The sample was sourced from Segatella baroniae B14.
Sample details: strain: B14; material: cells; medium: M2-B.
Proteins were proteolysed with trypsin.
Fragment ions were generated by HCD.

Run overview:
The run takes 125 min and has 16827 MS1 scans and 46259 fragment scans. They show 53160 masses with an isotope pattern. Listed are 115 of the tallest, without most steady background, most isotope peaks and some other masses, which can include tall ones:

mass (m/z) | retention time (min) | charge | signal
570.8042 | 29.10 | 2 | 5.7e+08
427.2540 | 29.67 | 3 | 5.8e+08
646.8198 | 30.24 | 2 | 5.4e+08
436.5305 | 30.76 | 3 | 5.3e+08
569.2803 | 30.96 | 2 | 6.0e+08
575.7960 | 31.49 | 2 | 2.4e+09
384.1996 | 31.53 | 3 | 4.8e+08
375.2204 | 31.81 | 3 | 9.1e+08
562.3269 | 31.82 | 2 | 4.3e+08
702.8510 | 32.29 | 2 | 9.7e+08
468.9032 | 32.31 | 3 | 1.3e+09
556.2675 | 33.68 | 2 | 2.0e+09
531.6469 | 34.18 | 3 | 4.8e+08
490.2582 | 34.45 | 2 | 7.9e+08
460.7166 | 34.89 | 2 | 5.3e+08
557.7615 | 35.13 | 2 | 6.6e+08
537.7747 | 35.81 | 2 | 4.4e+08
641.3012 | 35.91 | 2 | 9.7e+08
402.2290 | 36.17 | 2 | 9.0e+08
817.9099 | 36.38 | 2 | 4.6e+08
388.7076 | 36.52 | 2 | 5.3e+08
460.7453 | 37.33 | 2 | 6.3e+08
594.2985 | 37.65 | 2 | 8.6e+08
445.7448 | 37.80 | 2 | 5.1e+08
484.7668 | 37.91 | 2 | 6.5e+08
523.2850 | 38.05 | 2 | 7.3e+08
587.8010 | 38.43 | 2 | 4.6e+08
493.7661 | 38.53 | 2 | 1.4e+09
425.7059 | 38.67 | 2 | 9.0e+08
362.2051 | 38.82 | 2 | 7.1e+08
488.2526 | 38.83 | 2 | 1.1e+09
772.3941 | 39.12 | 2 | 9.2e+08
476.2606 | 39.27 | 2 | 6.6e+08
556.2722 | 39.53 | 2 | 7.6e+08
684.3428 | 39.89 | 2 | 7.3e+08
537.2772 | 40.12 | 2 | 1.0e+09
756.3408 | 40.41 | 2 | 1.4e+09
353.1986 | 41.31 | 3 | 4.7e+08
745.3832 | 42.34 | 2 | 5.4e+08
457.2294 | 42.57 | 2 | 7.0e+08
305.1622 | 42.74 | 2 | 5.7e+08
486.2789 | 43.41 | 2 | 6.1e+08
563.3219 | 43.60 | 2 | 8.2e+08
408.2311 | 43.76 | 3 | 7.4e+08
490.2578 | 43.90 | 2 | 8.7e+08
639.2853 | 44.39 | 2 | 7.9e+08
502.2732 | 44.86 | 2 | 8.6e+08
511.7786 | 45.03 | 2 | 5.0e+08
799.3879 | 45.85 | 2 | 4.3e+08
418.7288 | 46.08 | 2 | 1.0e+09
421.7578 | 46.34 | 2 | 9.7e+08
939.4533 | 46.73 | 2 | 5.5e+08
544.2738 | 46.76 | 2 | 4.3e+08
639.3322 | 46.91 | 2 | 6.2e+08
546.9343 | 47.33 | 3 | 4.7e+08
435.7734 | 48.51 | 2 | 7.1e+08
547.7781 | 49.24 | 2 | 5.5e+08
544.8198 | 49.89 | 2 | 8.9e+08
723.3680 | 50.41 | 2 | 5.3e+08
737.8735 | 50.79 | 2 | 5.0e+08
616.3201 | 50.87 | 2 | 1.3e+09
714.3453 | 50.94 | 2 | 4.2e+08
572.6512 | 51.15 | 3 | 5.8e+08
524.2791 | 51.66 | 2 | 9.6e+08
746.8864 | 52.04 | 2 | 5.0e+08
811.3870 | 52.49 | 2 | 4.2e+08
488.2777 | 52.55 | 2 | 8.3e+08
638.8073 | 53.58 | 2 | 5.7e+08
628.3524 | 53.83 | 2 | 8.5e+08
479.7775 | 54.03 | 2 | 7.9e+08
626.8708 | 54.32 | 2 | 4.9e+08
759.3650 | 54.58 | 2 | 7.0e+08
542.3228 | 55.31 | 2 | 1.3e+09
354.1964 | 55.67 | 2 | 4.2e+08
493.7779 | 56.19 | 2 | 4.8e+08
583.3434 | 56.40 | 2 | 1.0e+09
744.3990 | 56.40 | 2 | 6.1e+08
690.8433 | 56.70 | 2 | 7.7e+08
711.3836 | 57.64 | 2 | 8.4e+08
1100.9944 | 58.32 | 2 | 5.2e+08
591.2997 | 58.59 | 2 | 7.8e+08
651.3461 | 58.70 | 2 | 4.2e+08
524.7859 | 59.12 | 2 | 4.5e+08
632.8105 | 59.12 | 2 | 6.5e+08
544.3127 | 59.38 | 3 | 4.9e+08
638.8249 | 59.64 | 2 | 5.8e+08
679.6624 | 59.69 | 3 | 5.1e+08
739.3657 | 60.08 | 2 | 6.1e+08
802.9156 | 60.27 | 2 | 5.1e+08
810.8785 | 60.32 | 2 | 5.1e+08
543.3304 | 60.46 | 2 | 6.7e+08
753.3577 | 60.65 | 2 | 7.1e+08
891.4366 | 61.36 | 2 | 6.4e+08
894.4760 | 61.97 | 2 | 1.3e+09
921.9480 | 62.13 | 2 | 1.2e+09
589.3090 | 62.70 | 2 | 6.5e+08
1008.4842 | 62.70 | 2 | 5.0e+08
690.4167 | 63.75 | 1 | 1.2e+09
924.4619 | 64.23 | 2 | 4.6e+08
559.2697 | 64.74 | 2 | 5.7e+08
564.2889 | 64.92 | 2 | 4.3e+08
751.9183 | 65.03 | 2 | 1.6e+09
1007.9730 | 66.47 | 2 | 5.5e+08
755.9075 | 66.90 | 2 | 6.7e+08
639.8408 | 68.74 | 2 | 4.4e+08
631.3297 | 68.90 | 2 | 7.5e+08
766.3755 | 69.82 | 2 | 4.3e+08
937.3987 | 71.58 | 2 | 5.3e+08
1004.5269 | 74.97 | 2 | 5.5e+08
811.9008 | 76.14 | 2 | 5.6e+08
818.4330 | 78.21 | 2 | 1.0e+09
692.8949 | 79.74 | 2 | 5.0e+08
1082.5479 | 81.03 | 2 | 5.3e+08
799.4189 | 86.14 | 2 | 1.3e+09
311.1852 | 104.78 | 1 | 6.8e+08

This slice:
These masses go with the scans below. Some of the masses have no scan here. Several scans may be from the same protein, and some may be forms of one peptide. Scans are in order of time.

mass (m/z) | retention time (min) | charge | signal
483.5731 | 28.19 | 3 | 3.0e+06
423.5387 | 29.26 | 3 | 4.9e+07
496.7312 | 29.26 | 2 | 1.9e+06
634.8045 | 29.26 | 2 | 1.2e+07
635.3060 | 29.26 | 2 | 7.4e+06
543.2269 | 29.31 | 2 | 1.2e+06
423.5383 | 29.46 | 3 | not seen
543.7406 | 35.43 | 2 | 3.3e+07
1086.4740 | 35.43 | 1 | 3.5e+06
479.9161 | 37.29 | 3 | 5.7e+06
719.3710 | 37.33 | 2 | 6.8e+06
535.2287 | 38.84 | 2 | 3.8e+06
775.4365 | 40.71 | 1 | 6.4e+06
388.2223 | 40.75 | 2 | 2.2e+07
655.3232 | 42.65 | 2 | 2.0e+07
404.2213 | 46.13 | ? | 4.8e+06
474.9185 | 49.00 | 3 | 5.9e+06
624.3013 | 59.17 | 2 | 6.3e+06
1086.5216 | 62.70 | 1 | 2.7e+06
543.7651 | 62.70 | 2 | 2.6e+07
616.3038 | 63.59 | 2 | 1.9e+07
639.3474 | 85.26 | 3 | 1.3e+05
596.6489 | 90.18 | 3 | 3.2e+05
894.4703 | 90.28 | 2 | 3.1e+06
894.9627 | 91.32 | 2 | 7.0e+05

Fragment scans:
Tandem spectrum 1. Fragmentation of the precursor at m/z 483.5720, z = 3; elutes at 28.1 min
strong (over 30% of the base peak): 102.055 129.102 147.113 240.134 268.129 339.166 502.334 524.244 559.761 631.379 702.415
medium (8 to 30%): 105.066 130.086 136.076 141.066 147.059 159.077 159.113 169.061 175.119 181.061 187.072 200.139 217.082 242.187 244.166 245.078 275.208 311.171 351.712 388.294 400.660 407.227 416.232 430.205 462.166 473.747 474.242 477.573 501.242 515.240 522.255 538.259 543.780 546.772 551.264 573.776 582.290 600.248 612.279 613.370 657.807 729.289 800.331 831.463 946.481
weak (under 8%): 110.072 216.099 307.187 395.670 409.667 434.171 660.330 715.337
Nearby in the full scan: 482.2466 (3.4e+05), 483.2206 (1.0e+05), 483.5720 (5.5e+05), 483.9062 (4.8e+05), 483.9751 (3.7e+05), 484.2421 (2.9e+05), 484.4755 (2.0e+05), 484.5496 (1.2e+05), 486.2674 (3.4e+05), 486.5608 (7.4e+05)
Assignment: not identified

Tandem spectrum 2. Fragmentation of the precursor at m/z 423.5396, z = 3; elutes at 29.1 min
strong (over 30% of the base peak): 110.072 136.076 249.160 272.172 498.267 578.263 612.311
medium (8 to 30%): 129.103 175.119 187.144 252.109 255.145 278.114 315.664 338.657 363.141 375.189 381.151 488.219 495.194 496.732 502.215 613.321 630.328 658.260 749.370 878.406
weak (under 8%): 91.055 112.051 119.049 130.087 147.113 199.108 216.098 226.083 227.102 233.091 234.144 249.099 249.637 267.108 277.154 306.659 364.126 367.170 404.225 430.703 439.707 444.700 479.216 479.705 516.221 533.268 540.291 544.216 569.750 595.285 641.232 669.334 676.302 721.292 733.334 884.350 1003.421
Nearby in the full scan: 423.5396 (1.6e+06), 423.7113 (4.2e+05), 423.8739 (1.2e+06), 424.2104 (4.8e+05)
Assignment: LYNEHNPEPR (confidence 0.99)
Source protein: Glutathione peroxidase (PBR_0431, D8DUF1, Segatella baroniae)
Peak identities:
imm. H	110.072
imm. Y	136.076
y1	175.119
internal PE-28	199.108
internal PE	227.102
internal EH-18	249.099
a2	249.160
y4^2	249.637
internal HN	252.109
y2-17	255.145
internal EH	267.108
y2	272.172
b2	277.154
internal YN	278.114
y5^2	306.659
internal NEH-18	363.141
y6^2	375.189
internal NEH	381.151
y7-18^2	430.703
y7^2	439.707
y8-17^2	488.219
internal NEHN	495.194
y8^2	496.732
y4	498.267
internal YNEH	544.216
y9-17^2	569.750
y9^2	578.263
y5-17	595.285
y5	612.311
y6	749.370
y7	878.406

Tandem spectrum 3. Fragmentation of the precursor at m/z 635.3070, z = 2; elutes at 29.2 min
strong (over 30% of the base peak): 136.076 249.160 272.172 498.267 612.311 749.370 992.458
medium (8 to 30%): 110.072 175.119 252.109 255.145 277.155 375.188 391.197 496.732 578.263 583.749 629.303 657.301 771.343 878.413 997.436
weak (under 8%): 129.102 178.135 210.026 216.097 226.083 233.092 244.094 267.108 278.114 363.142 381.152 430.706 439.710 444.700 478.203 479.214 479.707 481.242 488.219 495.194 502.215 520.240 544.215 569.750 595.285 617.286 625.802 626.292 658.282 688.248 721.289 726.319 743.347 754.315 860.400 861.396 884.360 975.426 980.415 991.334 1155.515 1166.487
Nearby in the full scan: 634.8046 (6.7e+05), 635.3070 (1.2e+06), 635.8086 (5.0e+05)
Assignment: LYNEHNPEPR isolated at M+1 (confidence 0.99)
Source protein: Glutathione peroxidase (PBR_0431, D8DUF1, Segatella baroniae)
Peak identities:
imm. H	110.072
imm. Y	136.076
y1	175.119
internal NE-28	216.097
internal NE-18	226.083
internal NE	244.094
a2	249.160
internal HN	252.109
y2-17	255.145
internal EH	267.108
y2	272.172
b2	277.155
internal YN	278.114
internal NEH-18	363.142
y6^2	375.188
internal NEH	381.152
b3	391.197
y7-18^2	430.706
y7^2	439.710
internal EHNP	478.203
y4-17	481.242
y8-17^2	488.219
internal NEHN	495.194
y8^2	496.732
y4	498.267
b4	520.240
internal YNEH	544.215
y9-17^2	569.750
y9^2	578.263
y5-17	595.285
y5	612.311
p-18^2	625.802
p-17^2	626.292
a5	629.303
b5	657.301
a6	743.347
y6	749.370
b6-17	754.315
b6	771.343
y7-18	860.400
y7-18+i	861.396
y7	878.413
y8-17	975.426
b8-17	980.415
y8	992.458
b8	997.436
y9	1155.515

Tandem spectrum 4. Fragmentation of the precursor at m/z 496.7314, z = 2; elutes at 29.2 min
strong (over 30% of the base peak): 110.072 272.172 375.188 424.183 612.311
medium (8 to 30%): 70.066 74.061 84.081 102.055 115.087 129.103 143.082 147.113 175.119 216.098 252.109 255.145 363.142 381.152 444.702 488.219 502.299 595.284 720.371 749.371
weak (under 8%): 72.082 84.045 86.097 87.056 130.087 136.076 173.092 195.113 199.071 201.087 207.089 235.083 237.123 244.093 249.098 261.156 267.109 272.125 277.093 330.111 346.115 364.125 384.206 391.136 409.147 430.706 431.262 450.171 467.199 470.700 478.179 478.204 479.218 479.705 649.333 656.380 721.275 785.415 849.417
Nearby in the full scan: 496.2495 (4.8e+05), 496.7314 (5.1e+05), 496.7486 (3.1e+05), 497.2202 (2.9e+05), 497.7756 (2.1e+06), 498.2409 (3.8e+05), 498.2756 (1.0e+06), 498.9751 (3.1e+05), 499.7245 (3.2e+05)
Against scan 2, the neutral mass is about 276.15 Da lighter. The two peak together, so the shorter may have broken off the longer in the ion source. The peaks in common include that scan's y1, y2, y5, y6 and y6^2.
Assignment: NEHNPEPR (confidence 0.90)
Source protein: Glutathione peroxidase (PBR_0431, D8DUF1, Segatella baroniae)
Peak identities:
imm. P	70.066
imm. E-18	84.045
a1	87.056
imm. E	102.055
imm. H	110.072
y1	175.119
a2	216.098
b2	244.093
internal EH-18	249.098
internal HN	252.109
y2-17	255.145
internal EH	267.109
y2	272.172
b3-18	363.142
b3-17	364.125
y6^2	375.188
b3	381.152
y7-18^2	430.706
internal EHNP	478.204
p-17^2	488.219
y5-17	595.284
y5	612.311
y6	749.371

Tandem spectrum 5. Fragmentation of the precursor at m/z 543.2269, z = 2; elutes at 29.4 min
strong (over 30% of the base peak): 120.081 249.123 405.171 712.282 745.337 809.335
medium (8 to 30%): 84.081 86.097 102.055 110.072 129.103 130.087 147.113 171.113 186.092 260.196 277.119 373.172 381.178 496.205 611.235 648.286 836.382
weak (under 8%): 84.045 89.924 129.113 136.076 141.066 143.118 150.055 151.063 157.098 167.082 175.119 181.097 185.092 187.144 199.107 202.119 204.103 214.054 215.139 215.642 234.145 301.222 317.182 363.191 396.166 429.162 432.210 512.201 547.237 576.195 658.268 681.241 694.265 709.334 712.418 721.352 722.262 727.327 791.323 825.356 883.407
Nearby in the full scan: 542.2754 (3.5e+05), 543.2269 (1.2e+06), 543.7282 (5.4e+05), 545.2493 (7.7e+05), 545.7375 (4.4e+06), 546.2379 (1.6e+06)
Assignment: FEPTDDM(+15.99)SK (confidence 0.99)
Source protein: Glutathione peroxidase (PBR_0431, D8DUF1, Segatella baroniae)
Peak identities:
imm. E-18	84.045
imm. K-17	84.081
imm. E	102.055
imm. F	120.081
y1-18	129.103
y1-17	130.087
y1	147.113
internal PT-28	171.113
internal PT-18	181.097
internal PT	199.107
y2	234.145
a2	249.123
b2	277.119
y3-64	317.182
y7-64^2	373.172
y3	381.178
y7-18^2	396.166
y7^2	405.171
internal PTDD	429.162
y4-64	432.210
y4	496.205
y5-64	547.237
internal PTDDM(+15.99)	576.195
y5	611.235
y6-64	648.286
y6-18	694.265
y6	712.282
y7-64	745.337
y7-18	791.323
y7	809.335

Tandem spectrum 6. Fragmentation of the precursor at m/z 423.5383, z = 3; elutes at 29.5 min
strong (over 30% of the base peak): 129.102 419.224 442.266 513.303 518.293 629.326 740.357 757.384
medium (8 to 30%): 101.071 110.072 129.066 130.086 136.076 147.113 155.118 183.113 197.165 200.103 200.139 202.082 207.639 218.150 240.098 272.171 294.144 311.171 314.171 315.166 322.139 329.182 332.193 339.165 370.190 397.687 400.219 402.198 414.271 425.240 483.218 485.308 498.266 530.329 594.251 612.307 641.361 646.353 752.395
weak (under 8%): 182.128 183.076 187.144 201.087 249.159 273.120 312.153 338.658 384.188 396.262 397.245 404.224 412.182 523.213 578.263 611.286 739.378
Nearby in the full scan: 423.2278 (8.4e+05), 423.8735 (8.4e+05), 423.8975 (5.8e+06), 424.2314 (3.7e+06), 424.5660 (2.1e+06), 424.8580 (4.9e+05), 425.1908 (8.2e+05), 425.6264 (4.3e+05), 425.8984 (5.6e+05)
Same precursor as scan 2 and at about the same time. The peaks in common include scan 2's y2, y4, y5 and y9^2.
Assignment: LYNEHNPEPR (confidence 0.90)
Source protein: Glutathione peroxidase (PBR_0431, D8DUF1, Segatella baroniae)
Peak identities:
imm. H	110.072
imm. Y	136.076
a2	249.159
y2	272.171
y3-17	384.188
y4	498.266
y9^2	578.263
y5	612.307

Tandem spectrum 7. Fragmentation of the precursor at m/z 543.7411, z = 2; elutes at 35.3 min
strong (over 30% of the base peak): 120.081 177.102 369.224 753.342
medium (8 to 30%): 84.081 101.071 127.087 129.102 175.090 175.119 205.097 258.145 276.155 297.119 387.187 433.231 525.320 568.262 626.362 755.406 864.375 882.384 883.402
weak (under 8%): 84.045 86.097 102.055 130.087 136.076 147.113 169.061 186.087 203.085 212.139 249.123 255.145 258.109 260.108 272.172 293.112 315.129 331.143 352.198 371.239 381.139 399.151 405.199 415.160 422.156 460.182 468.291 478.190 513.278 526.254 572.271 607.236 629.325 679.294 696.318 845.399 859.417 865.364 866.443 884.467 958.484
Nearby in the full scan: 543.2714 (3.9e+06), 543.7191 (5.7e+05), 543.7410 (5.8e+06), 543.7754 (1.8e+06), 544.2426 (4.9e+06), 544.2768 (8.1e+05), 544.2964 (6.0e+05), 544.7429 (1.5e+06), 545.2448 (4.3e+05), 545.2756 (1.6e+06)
Assignment: GFEGQYEEK (confidence 0.99)
Source protein: Glutathione peroxidase (PBR_0431, D8DUF1, Segatella baroniae)
Peak identities:
imm. E-18	84.045
imm. K-17	84.081
imm. Q	101.071
imm. E	102.055
imm. F	120.081
y1-18	129.102
y1-17	130.087
imm. Y	136.076
y1	147.113
a2	177.102
internal GQ	186.087
b2	205.097
y2-18	258.145
y2	276.155
internal YE	293.112
internal EGQ-18	297.119
internal EGQ	315.129
y3-18	387.187
y3	405.199
internal YEE	422.156
internal EGQY	478.190
y4	568.262
y5-17	679.294
y5	696.318
y6	753.342
y7-18	864.375
y7-17	865.364
y7	882.384
Likely co-fragmented peptide: AMQETGVPPR/2 at m/z 543.27, with y1 175.119, b2 203.085, y2 272.172, b3 331.143, y3 369.224, y4 468.291, y6 626.362, y7 755.406

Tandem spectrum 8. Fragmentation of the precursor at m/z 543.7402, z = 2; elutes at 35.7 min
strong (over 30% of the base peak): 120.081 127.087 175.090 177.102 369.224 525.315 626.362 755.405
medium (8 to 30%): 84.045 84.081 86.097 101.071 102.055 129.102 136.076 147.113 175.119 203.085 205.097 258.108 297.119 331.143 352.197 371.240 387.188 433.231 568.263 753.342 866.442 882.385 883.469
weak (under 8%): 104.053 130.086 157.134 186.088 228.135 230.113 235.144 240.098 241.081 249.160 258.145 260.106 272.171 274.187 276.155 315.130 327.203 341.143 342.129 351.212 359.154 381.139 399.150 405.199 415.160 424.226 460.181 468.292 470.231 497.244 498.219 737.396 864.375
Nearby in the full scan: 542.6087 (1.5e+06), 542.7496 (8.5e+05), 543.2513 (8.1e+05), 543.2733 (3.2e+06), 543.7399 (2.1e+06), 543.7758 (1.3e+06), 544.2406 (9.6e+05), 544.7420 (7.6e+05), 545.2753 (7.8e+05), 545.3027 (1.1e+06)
The same precursor as scan 7 and at about the same time. Recurring here: scan 7's b2, y1, y2, y3, y4, y6 and y7.
Assignment: GFEGQYEEK (confidence 0.99)
Source protein: Glutathione peroxidase (PBR_0431, D8DUF1, Segatella baroniae)
Peak identities:
imm. E-18	84.045
imm. K-17	84.081
imm. Q	101.071
imm. E	102.055
imm. F	120.081
y1-18	129.102
y1-17	130.086
imm. Y	136.076
y1	147.113
a2	177.102
b2	205.097
y2-18	258.145
y2	276.155
internal EGQ-18	297.119
internal EGQ	315.130
y3-18	387.188
y3	405.199
y4	568.263
y6	753.342
y7-18	864.375
y7	882.385
Likely co-fragmented peptide: AMQETGVPPR/2 at m/z 543.27, with y1 175.119, b2 203.085, y2 272.171, b3 331.143, y3 369.224, y4 468.292, y5 525.315, y6 626.362, y7 755.405, y8 883.469

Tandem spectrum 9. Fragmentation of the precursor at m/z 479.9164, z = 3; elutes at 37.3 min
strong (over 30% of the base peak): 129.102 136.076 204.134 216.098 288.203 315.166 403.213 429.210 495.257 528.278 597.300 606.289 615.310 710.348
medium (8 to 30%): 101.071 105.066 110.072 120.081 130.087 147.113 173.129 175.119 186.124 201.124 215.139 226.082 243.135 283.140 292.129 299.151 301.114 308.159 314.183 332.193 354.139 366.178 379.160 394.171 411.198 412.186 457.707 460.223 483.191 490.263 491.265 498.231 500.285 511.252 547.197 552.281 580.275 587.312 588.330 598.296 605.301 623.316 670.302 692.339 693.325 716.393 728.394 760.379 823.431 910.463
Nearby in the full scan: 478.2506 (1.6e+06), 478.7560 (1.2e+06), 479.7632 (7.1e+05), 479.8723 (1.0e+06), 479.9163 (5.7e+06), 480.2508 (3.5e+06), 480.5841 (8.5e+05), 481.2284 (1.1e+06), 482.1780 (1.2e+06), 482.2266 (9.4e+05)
Assignment: KGNEVSLSQYQGK (confidence 0.99)
Source protein: Glutathione peroxidase (PBR_0431, D8DUF1, Segatella baroniae)
Peak identities:
imm. Q	101.071
y1-18	129.102
y1-17	130.087
imm. Y	136.076
y1	147.113
internal SL-28	173.129
b2	186.124
internal SL	201.124
y2	204.134
internal SQ	216.098
b3-17	283.140
internal QY	292.129
b6-18^2	299.151
internal GNE	301.114
b6^2	308.159
y3-18	314.183
y3-17	315.166
y3	332.193
internal SQY	379.160
y7-18^2	403.213
b4-18	411.198
b4-17	412.186
b4	429.210
y4	495.257
a5	500.285
b5-17	511.252
b5	528.278
a6	587.312
b6-18	597.300
y5-17	606.289
b6	615.310
y5	623.316
y6-18	692.339
y6-17	693.325
y6	710.348
b7	728.394
y7	823.431
y8	910.463

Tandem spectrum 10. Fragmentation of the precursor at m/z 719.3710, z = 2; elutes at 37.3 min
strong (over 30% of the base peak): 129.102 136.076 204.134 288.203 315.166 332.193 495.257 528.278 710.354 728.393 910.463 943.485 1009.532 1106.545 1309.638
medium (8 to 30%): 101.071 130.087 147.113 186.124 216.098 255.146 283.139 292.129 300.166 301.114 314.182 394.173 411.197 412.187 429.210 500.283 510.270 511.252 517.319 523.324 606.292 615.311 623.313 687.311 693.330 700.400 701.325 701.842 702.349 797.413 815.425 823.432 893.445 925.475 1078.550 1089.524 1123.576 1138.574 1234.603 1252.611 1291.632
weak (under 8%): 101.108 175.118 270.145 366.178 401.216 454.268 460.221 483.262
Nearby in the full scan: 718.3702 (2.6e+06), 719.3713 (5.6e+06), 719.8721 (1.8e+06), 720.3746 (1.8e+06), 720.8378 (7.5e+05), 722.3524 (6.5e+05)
The same neutral mass as scan 9, in a different charge state and at about the same time. Recurring here: that scan's y1, y2, y3, y4, y5, y6, y7 and y8.
Assignment: KGNEVSLSQYQGK (confidence 0.99)
Source protein: Glutathione peroxidase (PBR_0431, D8DUF1, Segatella baroniae)
Peak identities:
imm. Q	101.071
a1	101.108
y1-18	129.102
y1-17	130.087
imm. Y	136.076
y1	147.113
b2	186.124
y2	204.134
internal SQ	216.098
b3-17	283.139
internal QY	292.129
b3	300.166
internal GNE	301.114
y3-18	314.182
y3-17	315.166
y3	332.193
a4	401.216
b4-18	411.197
b4-17	412.187
b4	429.210
y4	495.257
a5	500.283
b5-18	510.270
b5-17	511.252
b5	528.278
y5-17	606.292
b6	615.311
y5	623.313
a7	700.400
y6	710.354
b7	728.393
b8-18	797.413
b8	815.425
y7	823.432
y8-17	893.445
y8	910.463
b9-18	925.475
b9	943.485
y9	1009.532
a10	1078.550
b10-17	1089.524
b10	1106.545
y10	1138.574
b11	1234.603
y11	1252.611
b12	1291.632
y12	1309.638

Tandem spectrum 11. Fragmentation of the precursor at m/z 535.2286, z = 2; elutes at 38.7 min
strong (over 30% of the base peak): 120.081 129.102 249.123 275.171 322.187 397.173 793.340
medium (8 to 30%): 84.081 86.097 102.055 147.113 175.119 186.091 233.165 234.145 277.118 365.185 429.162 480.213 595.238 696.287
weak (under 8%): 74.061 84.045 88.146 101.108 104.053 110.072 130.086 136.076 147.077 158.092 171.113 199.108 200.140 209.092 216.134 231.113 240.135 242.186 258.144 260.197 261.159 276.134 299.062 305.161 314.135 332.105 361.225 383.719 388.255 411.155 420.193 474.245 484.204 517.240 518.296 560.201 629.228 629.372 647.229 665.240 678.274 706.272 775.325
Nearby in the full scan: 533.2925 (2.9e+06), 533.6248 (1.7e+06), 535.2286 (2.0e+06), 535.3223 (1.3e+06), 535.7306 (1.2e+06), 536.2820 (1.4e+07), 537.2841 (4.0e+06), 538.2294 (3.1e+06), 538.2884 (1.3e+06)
Compared with scan 5, the neutral mass is about 16.00 Da lighter. Shared peaks include scan 5's b2, y1 and y2. Shifted by that mass: that scan's y3 to 365.185, y4 to 480.213, y5 to 595.238, y6 to 696.287, y7 to 793.340.
Assignment: FEPTDDMSK (confidence 0.99)
Source protein: Glutathione peroxidase (PBR_0431, D8DUF1, Segatella baroniae)
Peak identities:
imm. T	74.061
imm. E-18	84.045
imm. K-17	84.081
imm. K	101.108
imm. E	102.055
imm. M	104.053
imm. F	120.081
y1-18	129.102
y1-17	130.086
y1	147.113
internal PT-28	171.113
internal PT	199.108
y2-18	216.134
y2	234.145
a2	249.123
b2	277.118
internal PTD	314.135
y3	365.185
y7^2	397.173
internal PTDD	429.162
y4	480.213
internal PTDDM	560.201
y5	595.238
y6-18	678.274
y6	696.287
y7-18	775.325
y7	793.340

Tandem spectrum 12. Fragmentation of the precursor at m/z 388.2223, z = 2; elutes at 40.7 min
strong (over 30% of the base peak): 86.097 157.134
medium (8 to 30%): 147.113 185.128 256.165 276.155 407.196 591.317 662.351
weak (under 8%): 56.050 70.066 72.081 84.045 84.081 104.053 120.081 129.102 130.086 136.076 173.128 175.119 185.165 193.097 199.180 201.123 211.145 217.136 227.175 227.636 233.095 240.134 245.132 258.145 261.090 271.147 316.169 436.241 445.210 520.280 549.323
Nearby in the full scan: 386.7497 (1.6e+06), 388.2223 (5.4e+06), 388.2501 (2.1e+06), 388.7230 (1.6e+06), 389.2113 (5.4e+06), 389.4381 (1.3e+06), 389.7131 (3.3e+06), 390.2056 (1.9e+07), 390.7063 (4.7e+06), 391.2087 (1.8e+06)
Assignment: LAAIMEK (confidence 0.99)
Source protein: Glutathione peroxidase (PBR_0431, D8DUF1, Segatella baroniae)
Peak identities:
imm. E-18	84.045
imm. K-17	84.081
imm. L/I	86.097
imm. M	104.053
y1-18	129.102
y1-17	130.086
y1	147.113
a2	157.134
b2	185.128
internal IM-28	217.136
internal ME-28	233.095
internal IM	245.132
b3	256.165
y2-18	258.145
internal ME	261.090
y2	276.155
internal AIM	316.169
y3	407.196
internal AIME	445.210
y4	520.280
y5	591.317
y6	662.351

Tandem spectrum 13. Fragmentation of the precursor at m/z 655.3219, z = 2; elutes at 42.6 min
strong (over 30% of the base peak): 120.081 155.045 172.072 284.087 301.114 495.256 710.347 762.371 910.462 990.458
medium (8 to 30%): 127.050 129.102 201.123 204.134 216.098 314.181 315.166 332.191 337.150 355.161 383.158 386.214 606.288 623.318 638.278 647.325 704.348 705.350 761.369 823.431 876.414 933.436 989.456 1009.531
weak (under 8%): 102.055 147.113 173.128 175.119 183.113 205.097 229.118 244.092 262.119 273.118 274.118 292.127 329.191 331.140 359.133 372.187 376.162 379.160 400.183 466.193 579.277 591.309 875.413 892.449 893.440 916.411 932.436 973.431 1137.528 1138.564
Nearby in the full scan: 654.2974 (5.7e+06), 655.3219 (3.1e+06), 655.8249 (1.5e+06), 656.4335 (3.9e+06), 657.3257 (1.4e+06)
Relative to scan 9, the neutral mass is about 128.10 Da lighter. Recurring here: that scan's y1, y2, y3, y4, y5, y6, y7 and y8. Moved by the same mass: that scan's b4 to 301.114 (b3 here), b5 to 400.183 (b4 here).
Assignment: GNEVSLSQYQGK (confidence 0.99)
Source protein: Glutathione peroxidase (PBR_0431, D8DUF1, Segatella baroniae)
Peak identities:
imm. E	102.055
y1-18	129.102
y1	147.113
b2-17	155.045
b2	172.072
internal SL-28	173.128
internal SL-18	183.113
internal SL	201.123
y2	204.134
internal SQ	216.098
internal EV	229.118
internal NE	244.092
a3	273.118
b3-17	284.087
internal QY	292.127
b3	301.114
y3-18	314.181
y3-17	315.166
y3	332.191
a4	372.187
internal SQY	379.160
b4-17	383.158
b4	400.183
y4	495.256
y5-17	606.288
y5	623.318
y6	710.347
y7	823.431
y8-18	892.449
y8-17	893.440
y8	910.462
y9	1009.531
y10	1138.564
Likely co-fragmented peptide: GNFGGNGGGGFGGPR/2 at m/z 654.29, with y1 175.119, y3 329.191, b4 376.162, y4 386.214, y7 647.325, y8 704.348, y9 761.369, y10 875.413, y11 932.436, y12 989.456

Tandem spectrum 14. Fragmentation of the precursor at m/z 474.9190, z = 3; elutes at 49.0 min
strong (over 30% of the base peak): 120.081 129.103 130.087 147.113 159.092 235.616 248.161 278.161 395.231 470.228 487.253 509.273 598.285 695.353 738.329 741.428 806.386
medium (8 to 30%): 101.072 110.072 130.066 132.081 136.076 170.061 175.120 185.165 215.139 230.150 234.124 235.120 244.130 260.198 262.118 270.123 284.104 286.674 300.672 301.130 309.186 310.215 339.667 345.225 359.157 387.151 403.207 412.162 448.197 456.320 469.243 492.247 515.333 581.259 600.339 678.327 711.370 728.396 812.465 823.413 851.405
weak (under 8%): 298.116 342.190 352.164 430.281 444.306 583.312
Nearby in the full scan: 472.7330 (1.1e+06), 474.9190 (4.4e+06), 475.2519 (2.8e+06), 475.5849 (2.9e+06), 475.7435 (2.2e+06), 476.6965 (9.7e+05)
Assignment: KKDDIQWNFTK (confidence 0.99)
Source protein: Glutathione peroxidase (PBR_0431, D8DUF1, Segatella baroniae)
Peak identities:
imm. Q	101.072
imm. F	120.081
b2^2	129.103
y1-17	130.087
y1	147.113
imm. W	159.092
y2-18	230.150
internal NF-28	234.124
b4-17^2	235.616
b4^2	244.130
y2	248.161
internal NF	262.118
b5^2	300.672
internal WN	301.130
y5-17^2	339.667
internal KDD	359.157
y3	395.231
y6-18^2	403.207
internal WNF	448.197
p-17^3	469.243
b4-17	470.228
b4	487.253
y4-17	492.247
y4	509.273
b5-17	583.312
b5	600.339
y5-17	678.327
y5	695.353
b6-17	711.370
b6	728.396
y6-17	806.386
y6	823.413

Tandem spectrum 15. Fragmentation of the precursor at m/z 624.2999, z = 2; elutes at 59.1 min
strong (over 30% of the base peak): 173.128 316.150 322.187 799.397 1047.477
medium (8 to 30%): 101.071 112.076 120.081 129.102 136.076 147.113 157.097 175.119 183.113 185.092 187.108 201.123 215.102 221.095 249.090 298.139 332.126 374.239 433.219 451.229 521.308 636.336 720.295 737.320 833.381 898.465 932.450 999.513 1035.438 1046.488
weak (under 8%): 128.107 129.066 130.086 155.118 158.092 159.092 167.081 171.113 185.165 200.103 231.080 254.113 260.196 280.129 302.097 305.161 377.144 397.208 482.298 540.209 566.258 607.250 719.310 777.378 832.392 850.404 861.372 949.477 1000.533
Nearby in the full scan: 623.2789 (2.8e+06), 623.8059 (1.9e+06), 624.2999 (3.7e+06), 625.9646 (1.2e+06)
Assignment: M(+15.99)TTVYDFNLK (confidence 0.99)
Source protein: Glutathione peroxidase (PBR_0431, D8DUF1, Segatella baroniae)
Peak identities:
imm. F	120.081
y1-18	129.102
y1-17	130.086
imm. Y	136.076
y1	147.113
b2-64	185.092
a2	221.095
b2-18	231.080
b2	249.090
y2	260.196
b3-18	332.126
y3	374.239
internal DFN	377.144
y4	521.308
internal YDFN	540.209
y5	636.336
y6	799.397
y7	898.465
y8	999.513

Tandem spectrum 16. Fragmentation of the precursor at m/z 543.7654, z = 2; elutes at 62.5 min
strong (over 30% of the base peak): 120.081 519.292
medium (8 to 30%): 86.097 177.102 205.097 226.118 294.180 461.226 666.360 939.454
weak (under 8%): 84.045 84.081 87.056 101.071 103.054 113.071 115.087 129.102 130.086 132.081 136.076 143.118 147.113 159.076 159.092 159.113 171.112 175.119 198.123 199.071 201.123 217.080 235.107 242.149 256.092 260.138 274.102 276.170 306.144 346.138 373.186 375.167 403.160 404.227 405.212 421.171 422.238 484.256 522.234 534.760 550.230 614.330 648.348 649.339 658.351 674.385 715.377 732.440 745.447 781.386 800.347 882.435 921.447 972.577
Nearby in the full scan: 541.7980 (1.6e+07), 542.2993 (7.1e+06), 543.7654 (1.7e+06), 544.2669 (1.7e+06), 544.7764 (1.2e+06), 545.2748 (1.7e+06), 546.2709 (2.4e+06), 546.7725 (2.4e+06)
Assignment: FGTDFPQFK (confidence 0.99)
Source protein: Glutathione peroxidase (PBR_0431, D8DUF1, Segatella baroniae)
Peak identities:
imm. Q-17	84.045
imm. K-17	84.081
imm. Q	101.071
imm. F	120.081
y1-18	129.102
y1-17	130.086
y1	147.113
internal GT	159.076
a2	177.102
internal PQ-28	198.123
internal TD-18	199.071
b2	205.097
internal TD	217.080
internal PQ	226.118
internal GTD-18	256.092
internal GTD	274.102
y2-18	276.170
y2	294.180
b3	306.144
internal FPQ	373.186
b4-18	403.160
y3-18	404.227
y3-17	405.212
b4	421.171
y3	422.238
y8-18^2	461.226
y4	519.292
p-18^2	534.760
b5-18	550.230
y5-17	649.339
y5	666.360
y6	781.386
y7	882.435
y8-18	921.447
y8	939.454

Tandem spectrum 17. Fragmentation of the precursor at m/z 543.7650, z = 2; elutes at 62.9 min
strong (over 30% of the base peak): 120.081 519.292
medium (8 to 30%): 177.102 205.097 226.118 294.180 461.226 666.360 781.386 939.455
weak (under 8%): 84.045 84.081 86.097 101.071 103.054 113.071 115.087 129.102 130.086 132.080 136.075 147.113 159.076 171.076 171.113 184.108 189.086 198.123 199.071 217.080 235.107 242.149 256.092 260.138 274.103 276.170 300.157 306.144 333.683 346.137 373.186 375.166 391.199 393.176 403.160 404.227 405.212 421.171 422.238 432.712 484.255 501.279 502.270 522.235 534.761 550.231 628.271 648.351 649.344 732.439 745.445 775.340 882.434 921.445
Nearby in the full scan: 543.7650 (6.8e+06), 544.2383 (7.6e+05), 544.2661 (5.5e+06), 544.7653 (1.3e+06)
The same precursor as scan 16 and at about the same time. Recurring here: that scan's y1, y2, y3, y4, y5, y6, y7 and y8.
Assignment: FGTDFPQFK (confidence 0.99)
Source protein: Glutathione peroxidase (PBR_0431, D8DUF1, Segatella baroniae)
Peak identities:
imm. Q-17	84.045
imm. K-17	84.081
imm. Q	101.071
imm. F	120.081
y1-18	129.102
y1-17	130.086
y1	147.113
internal GT	159.076
a2	177.102
internal TD-28	189.086
internal PQ-28	198.123
internal TD-18	199.071
b2	205.097
internal TD	217.080
internal PQ	226.118
internal GTD-18	256.092
internal GTD	274.103
y2-18	276.170
y2	294.180
b3	306.144
y5^2	333.683
internal FPQ	373.186
y6^2	391.199
a4	393.176
b4-18	403.160
y3-18	404.227
y3-17	405.212
b4	421.171
y3	422.238
y7-18^2	432.712
y8-18^2	461.226
y4-18	501.279
y4-17	502.270
y4	519.292
p-18^2	534.761
b5-18	550.231
y5	666.360
b7-18	775.340
y6	781.386
y7	882.434
y8-18	921.445
y8	939.455

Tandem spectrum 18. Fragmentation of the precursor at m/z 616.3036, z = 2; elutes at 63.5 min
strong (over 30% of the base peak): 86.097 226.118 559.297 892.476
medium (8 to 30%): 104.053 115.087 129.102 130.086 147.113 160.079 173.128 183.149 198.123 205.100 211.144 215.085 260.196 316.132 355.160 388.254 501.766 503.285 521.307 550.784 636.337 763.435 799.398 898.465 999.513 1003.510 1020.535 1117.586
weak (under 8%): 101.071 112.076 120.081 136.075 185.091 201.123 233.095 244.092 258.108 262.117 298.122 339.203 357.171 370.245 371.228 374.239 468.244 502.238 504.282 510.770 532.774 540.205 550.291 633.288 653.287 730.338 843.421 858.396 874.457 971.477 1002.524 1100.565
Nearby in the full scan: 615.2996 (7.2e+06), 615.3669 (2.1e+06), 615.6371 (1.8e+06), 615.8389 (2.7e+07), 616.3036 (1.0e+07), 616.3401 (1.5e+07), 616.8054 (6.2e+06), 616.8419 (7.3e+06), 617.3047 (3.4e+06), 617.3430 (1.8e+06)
Against scan 15, the neutral mass is about 15.99 Da lighter. Shared peaks include that scan's y1, y2, y3, y4, y5, y6, y7 and y8. Moved by the same mass: that scan's b2 to 233.095.
Assignment: MTTVYDFNLK (confidence 0.99)
Source protein: Glutathione peroxidase (PBR_0431, D8DUF1, Segatella baroniae)
Peak identities:
imm. L/I	86.097
imm. M	104.053
imm. F	120.081
y1-18	129.102
y1-17	130.086
imm. Y	136.075
y1	147.113
a2	205.100
b2-18	215.085
b2	233.095
y2	260.196
b3-18	316.132
y3	374.239
y4-17	504.282
y4	521.307
internal YDFN	540.205
y9^2	550.784
y5	636.337
y6	799.398
y7	898.465
y8	999.513
y9	1100.565
Likely co-fragmented peptide: IPQEFLDQIK/2 at m/z 615.84, with b2 211.144, b3 339.203, y3 388.254, b4 468.244, y4 503.285, y6 763.435, b7 843.421, y7 892.476, b8 971.477, y8 1020.535, y9 1117.586

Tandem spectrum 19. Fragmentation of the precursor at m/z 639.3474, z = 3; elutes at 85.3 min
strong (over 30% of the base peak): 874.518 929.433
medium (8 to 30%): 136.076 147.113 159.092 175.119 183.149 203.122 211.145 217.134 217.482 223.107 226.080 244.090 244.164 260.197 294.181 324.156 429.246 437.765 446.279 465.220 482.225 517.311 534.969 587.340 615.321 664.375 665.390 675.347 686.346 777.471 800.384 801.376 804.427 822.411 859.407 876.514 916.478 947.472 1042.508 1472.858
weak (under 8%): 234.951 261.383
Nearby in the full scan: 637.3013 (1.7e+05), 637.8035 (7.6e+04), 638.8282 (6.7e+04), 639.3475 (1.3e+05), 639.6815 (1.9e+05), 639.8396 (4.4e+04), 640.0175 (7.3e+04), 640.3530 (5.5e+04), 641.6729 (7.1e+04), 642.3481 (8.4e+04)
Assignment: KSEVNGANELPLFAWLK (confidence 0.99)
Source protein: Glutathione peroxidase (PBR_0431, D8DUF1, Segatella baroniae)
Peak identities:
y1	147.113
imm. W	159.092
internal LP-28	183.149
internal LP	211.145
internal NE-18	226.080
internal NE	244.090
y2	260.197
y3-17	429.246
y7^2	437.765
y3	446.279
b9^2	465.220
y4	517.311
b6	615.321
y5	664.375
b7	686.346
y6	777.471
b8	800.384
y7	874.518
b9	929.433
b10	1042.508

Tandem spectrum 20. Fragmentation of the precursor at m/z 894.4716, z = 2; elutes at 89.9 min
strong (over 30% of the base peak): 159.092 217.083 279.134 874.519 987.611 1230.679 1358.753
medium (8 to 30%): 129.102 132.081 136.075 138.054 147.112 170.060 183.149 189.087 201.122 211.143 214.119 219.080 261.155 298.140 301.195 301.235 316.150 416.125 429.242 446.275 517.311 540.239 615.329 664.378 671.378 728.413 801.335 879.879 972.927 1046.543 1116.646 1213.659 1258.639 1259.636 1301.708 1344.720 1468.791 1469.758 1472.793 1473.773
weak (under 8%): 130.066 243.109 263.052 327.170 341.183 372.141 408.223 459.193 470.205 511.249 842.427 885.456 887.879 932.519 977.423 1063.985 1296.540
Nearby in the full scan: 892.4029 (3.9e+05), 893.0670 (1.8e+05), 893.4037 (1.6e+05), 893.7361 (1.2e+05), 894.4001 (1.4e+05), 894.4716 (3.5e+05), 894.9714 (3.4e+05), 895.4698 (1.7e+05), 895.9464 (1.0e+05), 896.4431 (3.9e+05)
Against scan 19, this peptide measures about 128.09 Da lighter. Shared peaks include scan 19's y1, y3, y4, y5 and y7. Moved by the same mass: that scan's b9 to 801.335 (b8 here).
Assignment: SEVNGANELPLFAWLK (confidence 0.99)
Source protein: Glutathione peroxidase (PBR_0431, D8DUF1, Segatella baroniae)
Peak identities:
y1-18	129.102
y1	147.112
imm. W	159.092
internal LP-28	183.149
a2	189.087
internal LP	211.143
internal VN	214.119
b2	217.083
internal NGA	243.109
b3-18	298.140
b3	316.150
y3-17	429.242
y3	446.275
y4	517.311
b6-18	540.239
internal PLFAW	615.329
y5	664.378
internal PLFAWL	728.413
b8	801.335
y15-17^2	842.427
y7	874.519
p-18^2	885.456
y8	987.611
y9	1116.646
y10-17	1213.659
y10	1230.679
y11	1301.708
y12	1358.753
y13	1472.793

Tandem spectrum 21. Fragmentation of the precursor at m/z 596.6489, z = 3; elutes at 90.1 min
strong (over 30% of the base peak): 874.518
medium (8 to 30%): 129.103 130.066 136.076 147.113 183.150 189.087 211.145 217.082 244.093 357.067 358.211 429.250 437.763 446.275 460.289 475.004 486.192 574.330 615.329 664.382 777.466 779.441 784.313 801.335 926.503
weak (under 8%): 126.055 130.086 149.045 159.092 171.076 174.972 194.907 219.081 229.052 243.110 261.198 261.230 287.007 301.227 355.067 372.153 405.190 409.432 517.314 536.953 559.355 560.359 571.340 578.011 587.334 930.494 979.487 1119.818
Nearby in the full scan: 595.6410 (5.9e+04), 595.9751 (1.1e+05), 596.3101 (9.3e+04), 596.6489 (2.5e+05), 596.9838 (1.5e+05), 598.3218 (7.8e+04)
The same neutral mass as scan 20, in a different charge state and at about the same time. Shared peaks include scan 20's b2, b8, y1, y3, y4, y5 and y7.
Assignment: SEVNGANELPLFAWLK (confidence 0.99)
Source protein: Glutathione peroxidase (PBR_0431, D8DUF1, Segatella baroniae)
Peak identities:
y1-18	129.103
y1-17	130.086
y1	147.113
imm. W	159.092
internal LP-28	183.150
a2	189.087
internal LP	211.145
b2	217.082
internal NGA	243.110
internal NE	244.093
internal PLF	358.211
internal GANE	372.153
internal FAW	405.190
y3-17	429.250
y7^2	437.763
y3	446.275
y4	517.314
internal PLFAW	615.329
y5	664.382
y6	777.466
b8-17	784.313
b8	801.335
y7	874.518

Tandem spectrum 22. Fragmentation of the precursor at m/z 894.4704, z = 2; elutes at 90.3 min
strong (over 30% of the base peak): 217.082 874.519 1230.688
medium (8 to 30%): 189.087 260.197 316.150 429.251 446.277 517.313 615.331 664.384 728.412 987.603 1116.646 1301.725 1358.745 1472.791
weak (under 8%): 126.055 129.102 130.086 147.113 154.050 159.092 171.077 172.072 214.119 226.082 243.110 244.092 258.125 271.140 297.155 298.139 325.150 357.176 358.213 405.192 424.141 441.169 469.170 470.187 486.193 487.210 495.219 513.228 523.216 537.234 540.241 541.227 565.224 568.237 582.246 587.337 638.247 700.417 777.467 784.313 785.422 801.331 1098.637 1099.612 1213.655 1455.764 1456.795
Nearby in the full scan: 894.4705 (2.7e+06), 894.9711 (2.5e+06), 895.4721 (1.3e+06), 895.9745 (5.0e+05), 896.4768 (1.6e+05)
The same neutral mass as scan 21, at another charge and at about the same time. Shared peaks include that scan's b2, b8, y1, y3, y4, y5, y6 and y7.
Assignment: SEVNGANELPLFAWLK (confidence 0.99)
Source protein: Glutathione peroxidase (PBR_0431, D8DUF1, Segatella baroniae)
Peak identities:
y1-18	129.102
y1-17	130.086
y1	147.113
imm. W	159.092
internal NG	172.072
a2	189.087
internal VN	214.119
b2	217.082
internal NE-18	226.082
internal NGA	243.110
internal NE	244.092
internal AW	258.125
y2	260.197
internal VNG	271.140
b3-18	298.139
b3	316.150
internal NEL	357.176
internal PLF	358.213
internal FAW	405.192
y3-17	429.251
y3	446.277
b5-17	470.187
b5	487.210
y4	517.313
b6-18	540.241
b6-17	541.227
internal PLFAW	615.331
y5	664.384
internal PLFAWL	728.412
y6	777.467
b8-17	784.313
b8	801.331
y7	874.519
y8	987.603
y9-18	1098.637
y9-17	1099.612
y9	1116.646
y10-17	1213.655
y10	1230.688
y11	1301.725
y12	1358.745
y13-17	1455.764
y13	1472.791

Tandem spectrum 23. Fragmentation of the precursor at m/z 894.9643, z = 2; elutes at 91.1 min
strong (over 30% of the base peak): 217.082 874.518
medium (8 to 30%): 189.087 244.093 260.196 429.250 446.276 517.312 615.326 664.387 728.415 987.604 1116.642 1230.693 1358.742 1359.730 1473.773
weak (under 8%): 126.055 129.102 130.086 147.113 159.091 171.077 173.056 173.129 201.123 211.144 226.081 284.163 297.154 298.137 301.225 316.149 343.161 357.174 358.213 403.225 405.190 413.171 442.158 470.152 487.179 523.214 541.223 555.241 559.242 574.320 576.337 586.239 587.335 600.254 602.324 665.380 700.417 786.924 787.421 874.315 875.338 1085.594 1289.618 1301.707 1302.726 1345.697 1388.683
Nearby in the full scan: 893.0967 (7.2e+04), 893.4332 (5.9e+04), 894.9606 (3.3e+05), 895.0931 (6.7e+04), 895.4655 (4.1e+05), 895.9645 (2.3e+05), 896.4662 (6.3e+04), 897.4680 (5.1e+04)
Against scan 20, the neutral mass is about 0.99 Da heavier. The peaks in common include scan 20's y4, y5, y7, y8, y9, y10, y11 and y12. Shifted by that mass: scan 20's y13 to 1473.773.
Assignment: SEVN(+0.98)GANELPLFAWLK (confidence 0.95)
Source protein: Glutathione peroxidase (PBR_0431, D8DUF1, Segatella baroniae)
Peak identities:
y1-18	129.102
y1-17	130.086
y1	147.113
imm. W	159.091
internal N(+0.98)G	173.056
a2	189.087
internal LP	211.144
b2	217.082
internal NE-18	226.081
internal NE	244.093
y2	260.196
b3-18	298.137
b3	316.149
internal VN(+0.98)GA	343.161
internal NEL	357.174
internal PLF	358.213
internal FAW	405.190
b4-18	413.171
y3-17	429.250
y3	446.276
y4	517.312
b6-18	541.223
b6	559.242
internal PLFAW	615.326
y5	664.387
internal PLFAWL	728.415
y14^2	786.924
y14^2+i	787.421
y7	874.518
y8	987.604
y9	1116.642
y10	1230.693
y11	1301.707
y12	1358.742
y13	1473.773

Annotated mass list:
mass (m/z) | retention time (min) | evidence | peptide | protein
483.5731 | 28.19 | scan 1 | no label | -
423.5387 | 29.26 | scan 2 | LYNEHNPEPR | Glutathione peroxidase (D8DUF1)
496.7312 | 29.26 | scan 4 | NEHNPEPR | Glutathione peroxidase (D8DUF1)
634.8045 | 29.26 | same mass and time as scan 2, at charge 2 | LYNEHNPEPR | Glutathione peroxidase (D8DUF1)
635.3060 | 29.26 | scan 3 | LYNEHNPEPR isolated at M+1 | Glutathione peroxidase (D8DUF1)
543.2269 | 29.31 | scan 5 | FEPTDDM(+15.99)SK | Glutathione peroxidase (D8DUF1)
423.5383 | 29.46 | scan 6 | LYNEHNPEPR | Glutathione peroxidase (D8DUF1)
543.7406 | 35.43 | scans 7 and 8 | GFEGQYEEK | Glutathione peroxidase (D8DUF1)
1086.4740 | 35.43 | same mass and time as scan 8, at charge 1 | GFEGQYEEK | Glutathione peroxidase (D8DUF1)
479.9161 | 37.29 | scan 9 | KGNEVSLSQYQGK | Glutathione peroxidase (D8DUF1)
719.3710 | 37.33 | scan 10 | KGNEVSLSQYQGK | Glutathione peroxidase (D8DUF1)
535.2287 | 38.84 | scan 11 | FEPTDDMSK | Glutathione peroxidase (D8DUF1)
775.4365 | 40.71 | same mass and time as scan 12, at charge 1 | LAAIMEK | Glutathione peroxidase (D8DUF1)
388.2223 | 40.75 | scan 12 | LAAIMEK | Glutathione peroxidase (D8DUF1)
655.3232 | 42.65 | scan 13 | GNEVSLSQYQGK | Glutathione peroxidase (D8DUF1)
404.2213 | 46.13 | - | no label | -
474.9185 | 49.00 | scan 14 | KKDDIQWNFTK | Glutathione peroxidase (D8DUF1)
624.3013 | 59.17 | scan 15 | M(+15.99)TTVYDFNLK | Glutathione peroxidase (D8DUF1)
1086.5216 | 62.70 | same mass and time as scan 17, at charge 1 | FGTDFPQFK | Glutathione peroxidase (D8DUF1)
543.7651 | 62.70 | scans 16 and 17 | FGTDFPQFK | Glutathione peroxidase (D8DUF1)
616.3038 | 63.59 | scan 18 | MTTVYDFNLK | Glutathione peroxidase (D8DUF1)
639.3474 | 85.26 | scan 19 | KSEVNGANELPLFAWLK | Glutathione peroxidase (D8DUF1)
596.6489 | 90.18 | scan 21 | SEVNGANELPLFAWLK | Glutathione peroxidase (D8DUF1)
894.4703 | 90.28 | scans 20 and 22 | SEVNGANELPLFAWLK | Glutathione peroxidase (D8DUF1)
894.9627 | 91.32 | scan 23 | SEVN(+0.98)GANELPLFAWLK | Glutathione peroxidase (D8DUF1)

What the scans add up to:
- Scans 2, 3, 4, 5, 6, 7, 8, 9, 10, 11, 12, 13, 14, 15, 16, 17, 18, 19, 20, 21, 22 and 23: 12 peptides of Glutathione peroxidase (PBR_0431, D8DUF1, Segatella baroniae). These scans cover residues 1-10, 13-25, 86-111, 115-151 and 164-172 of its 181 residues.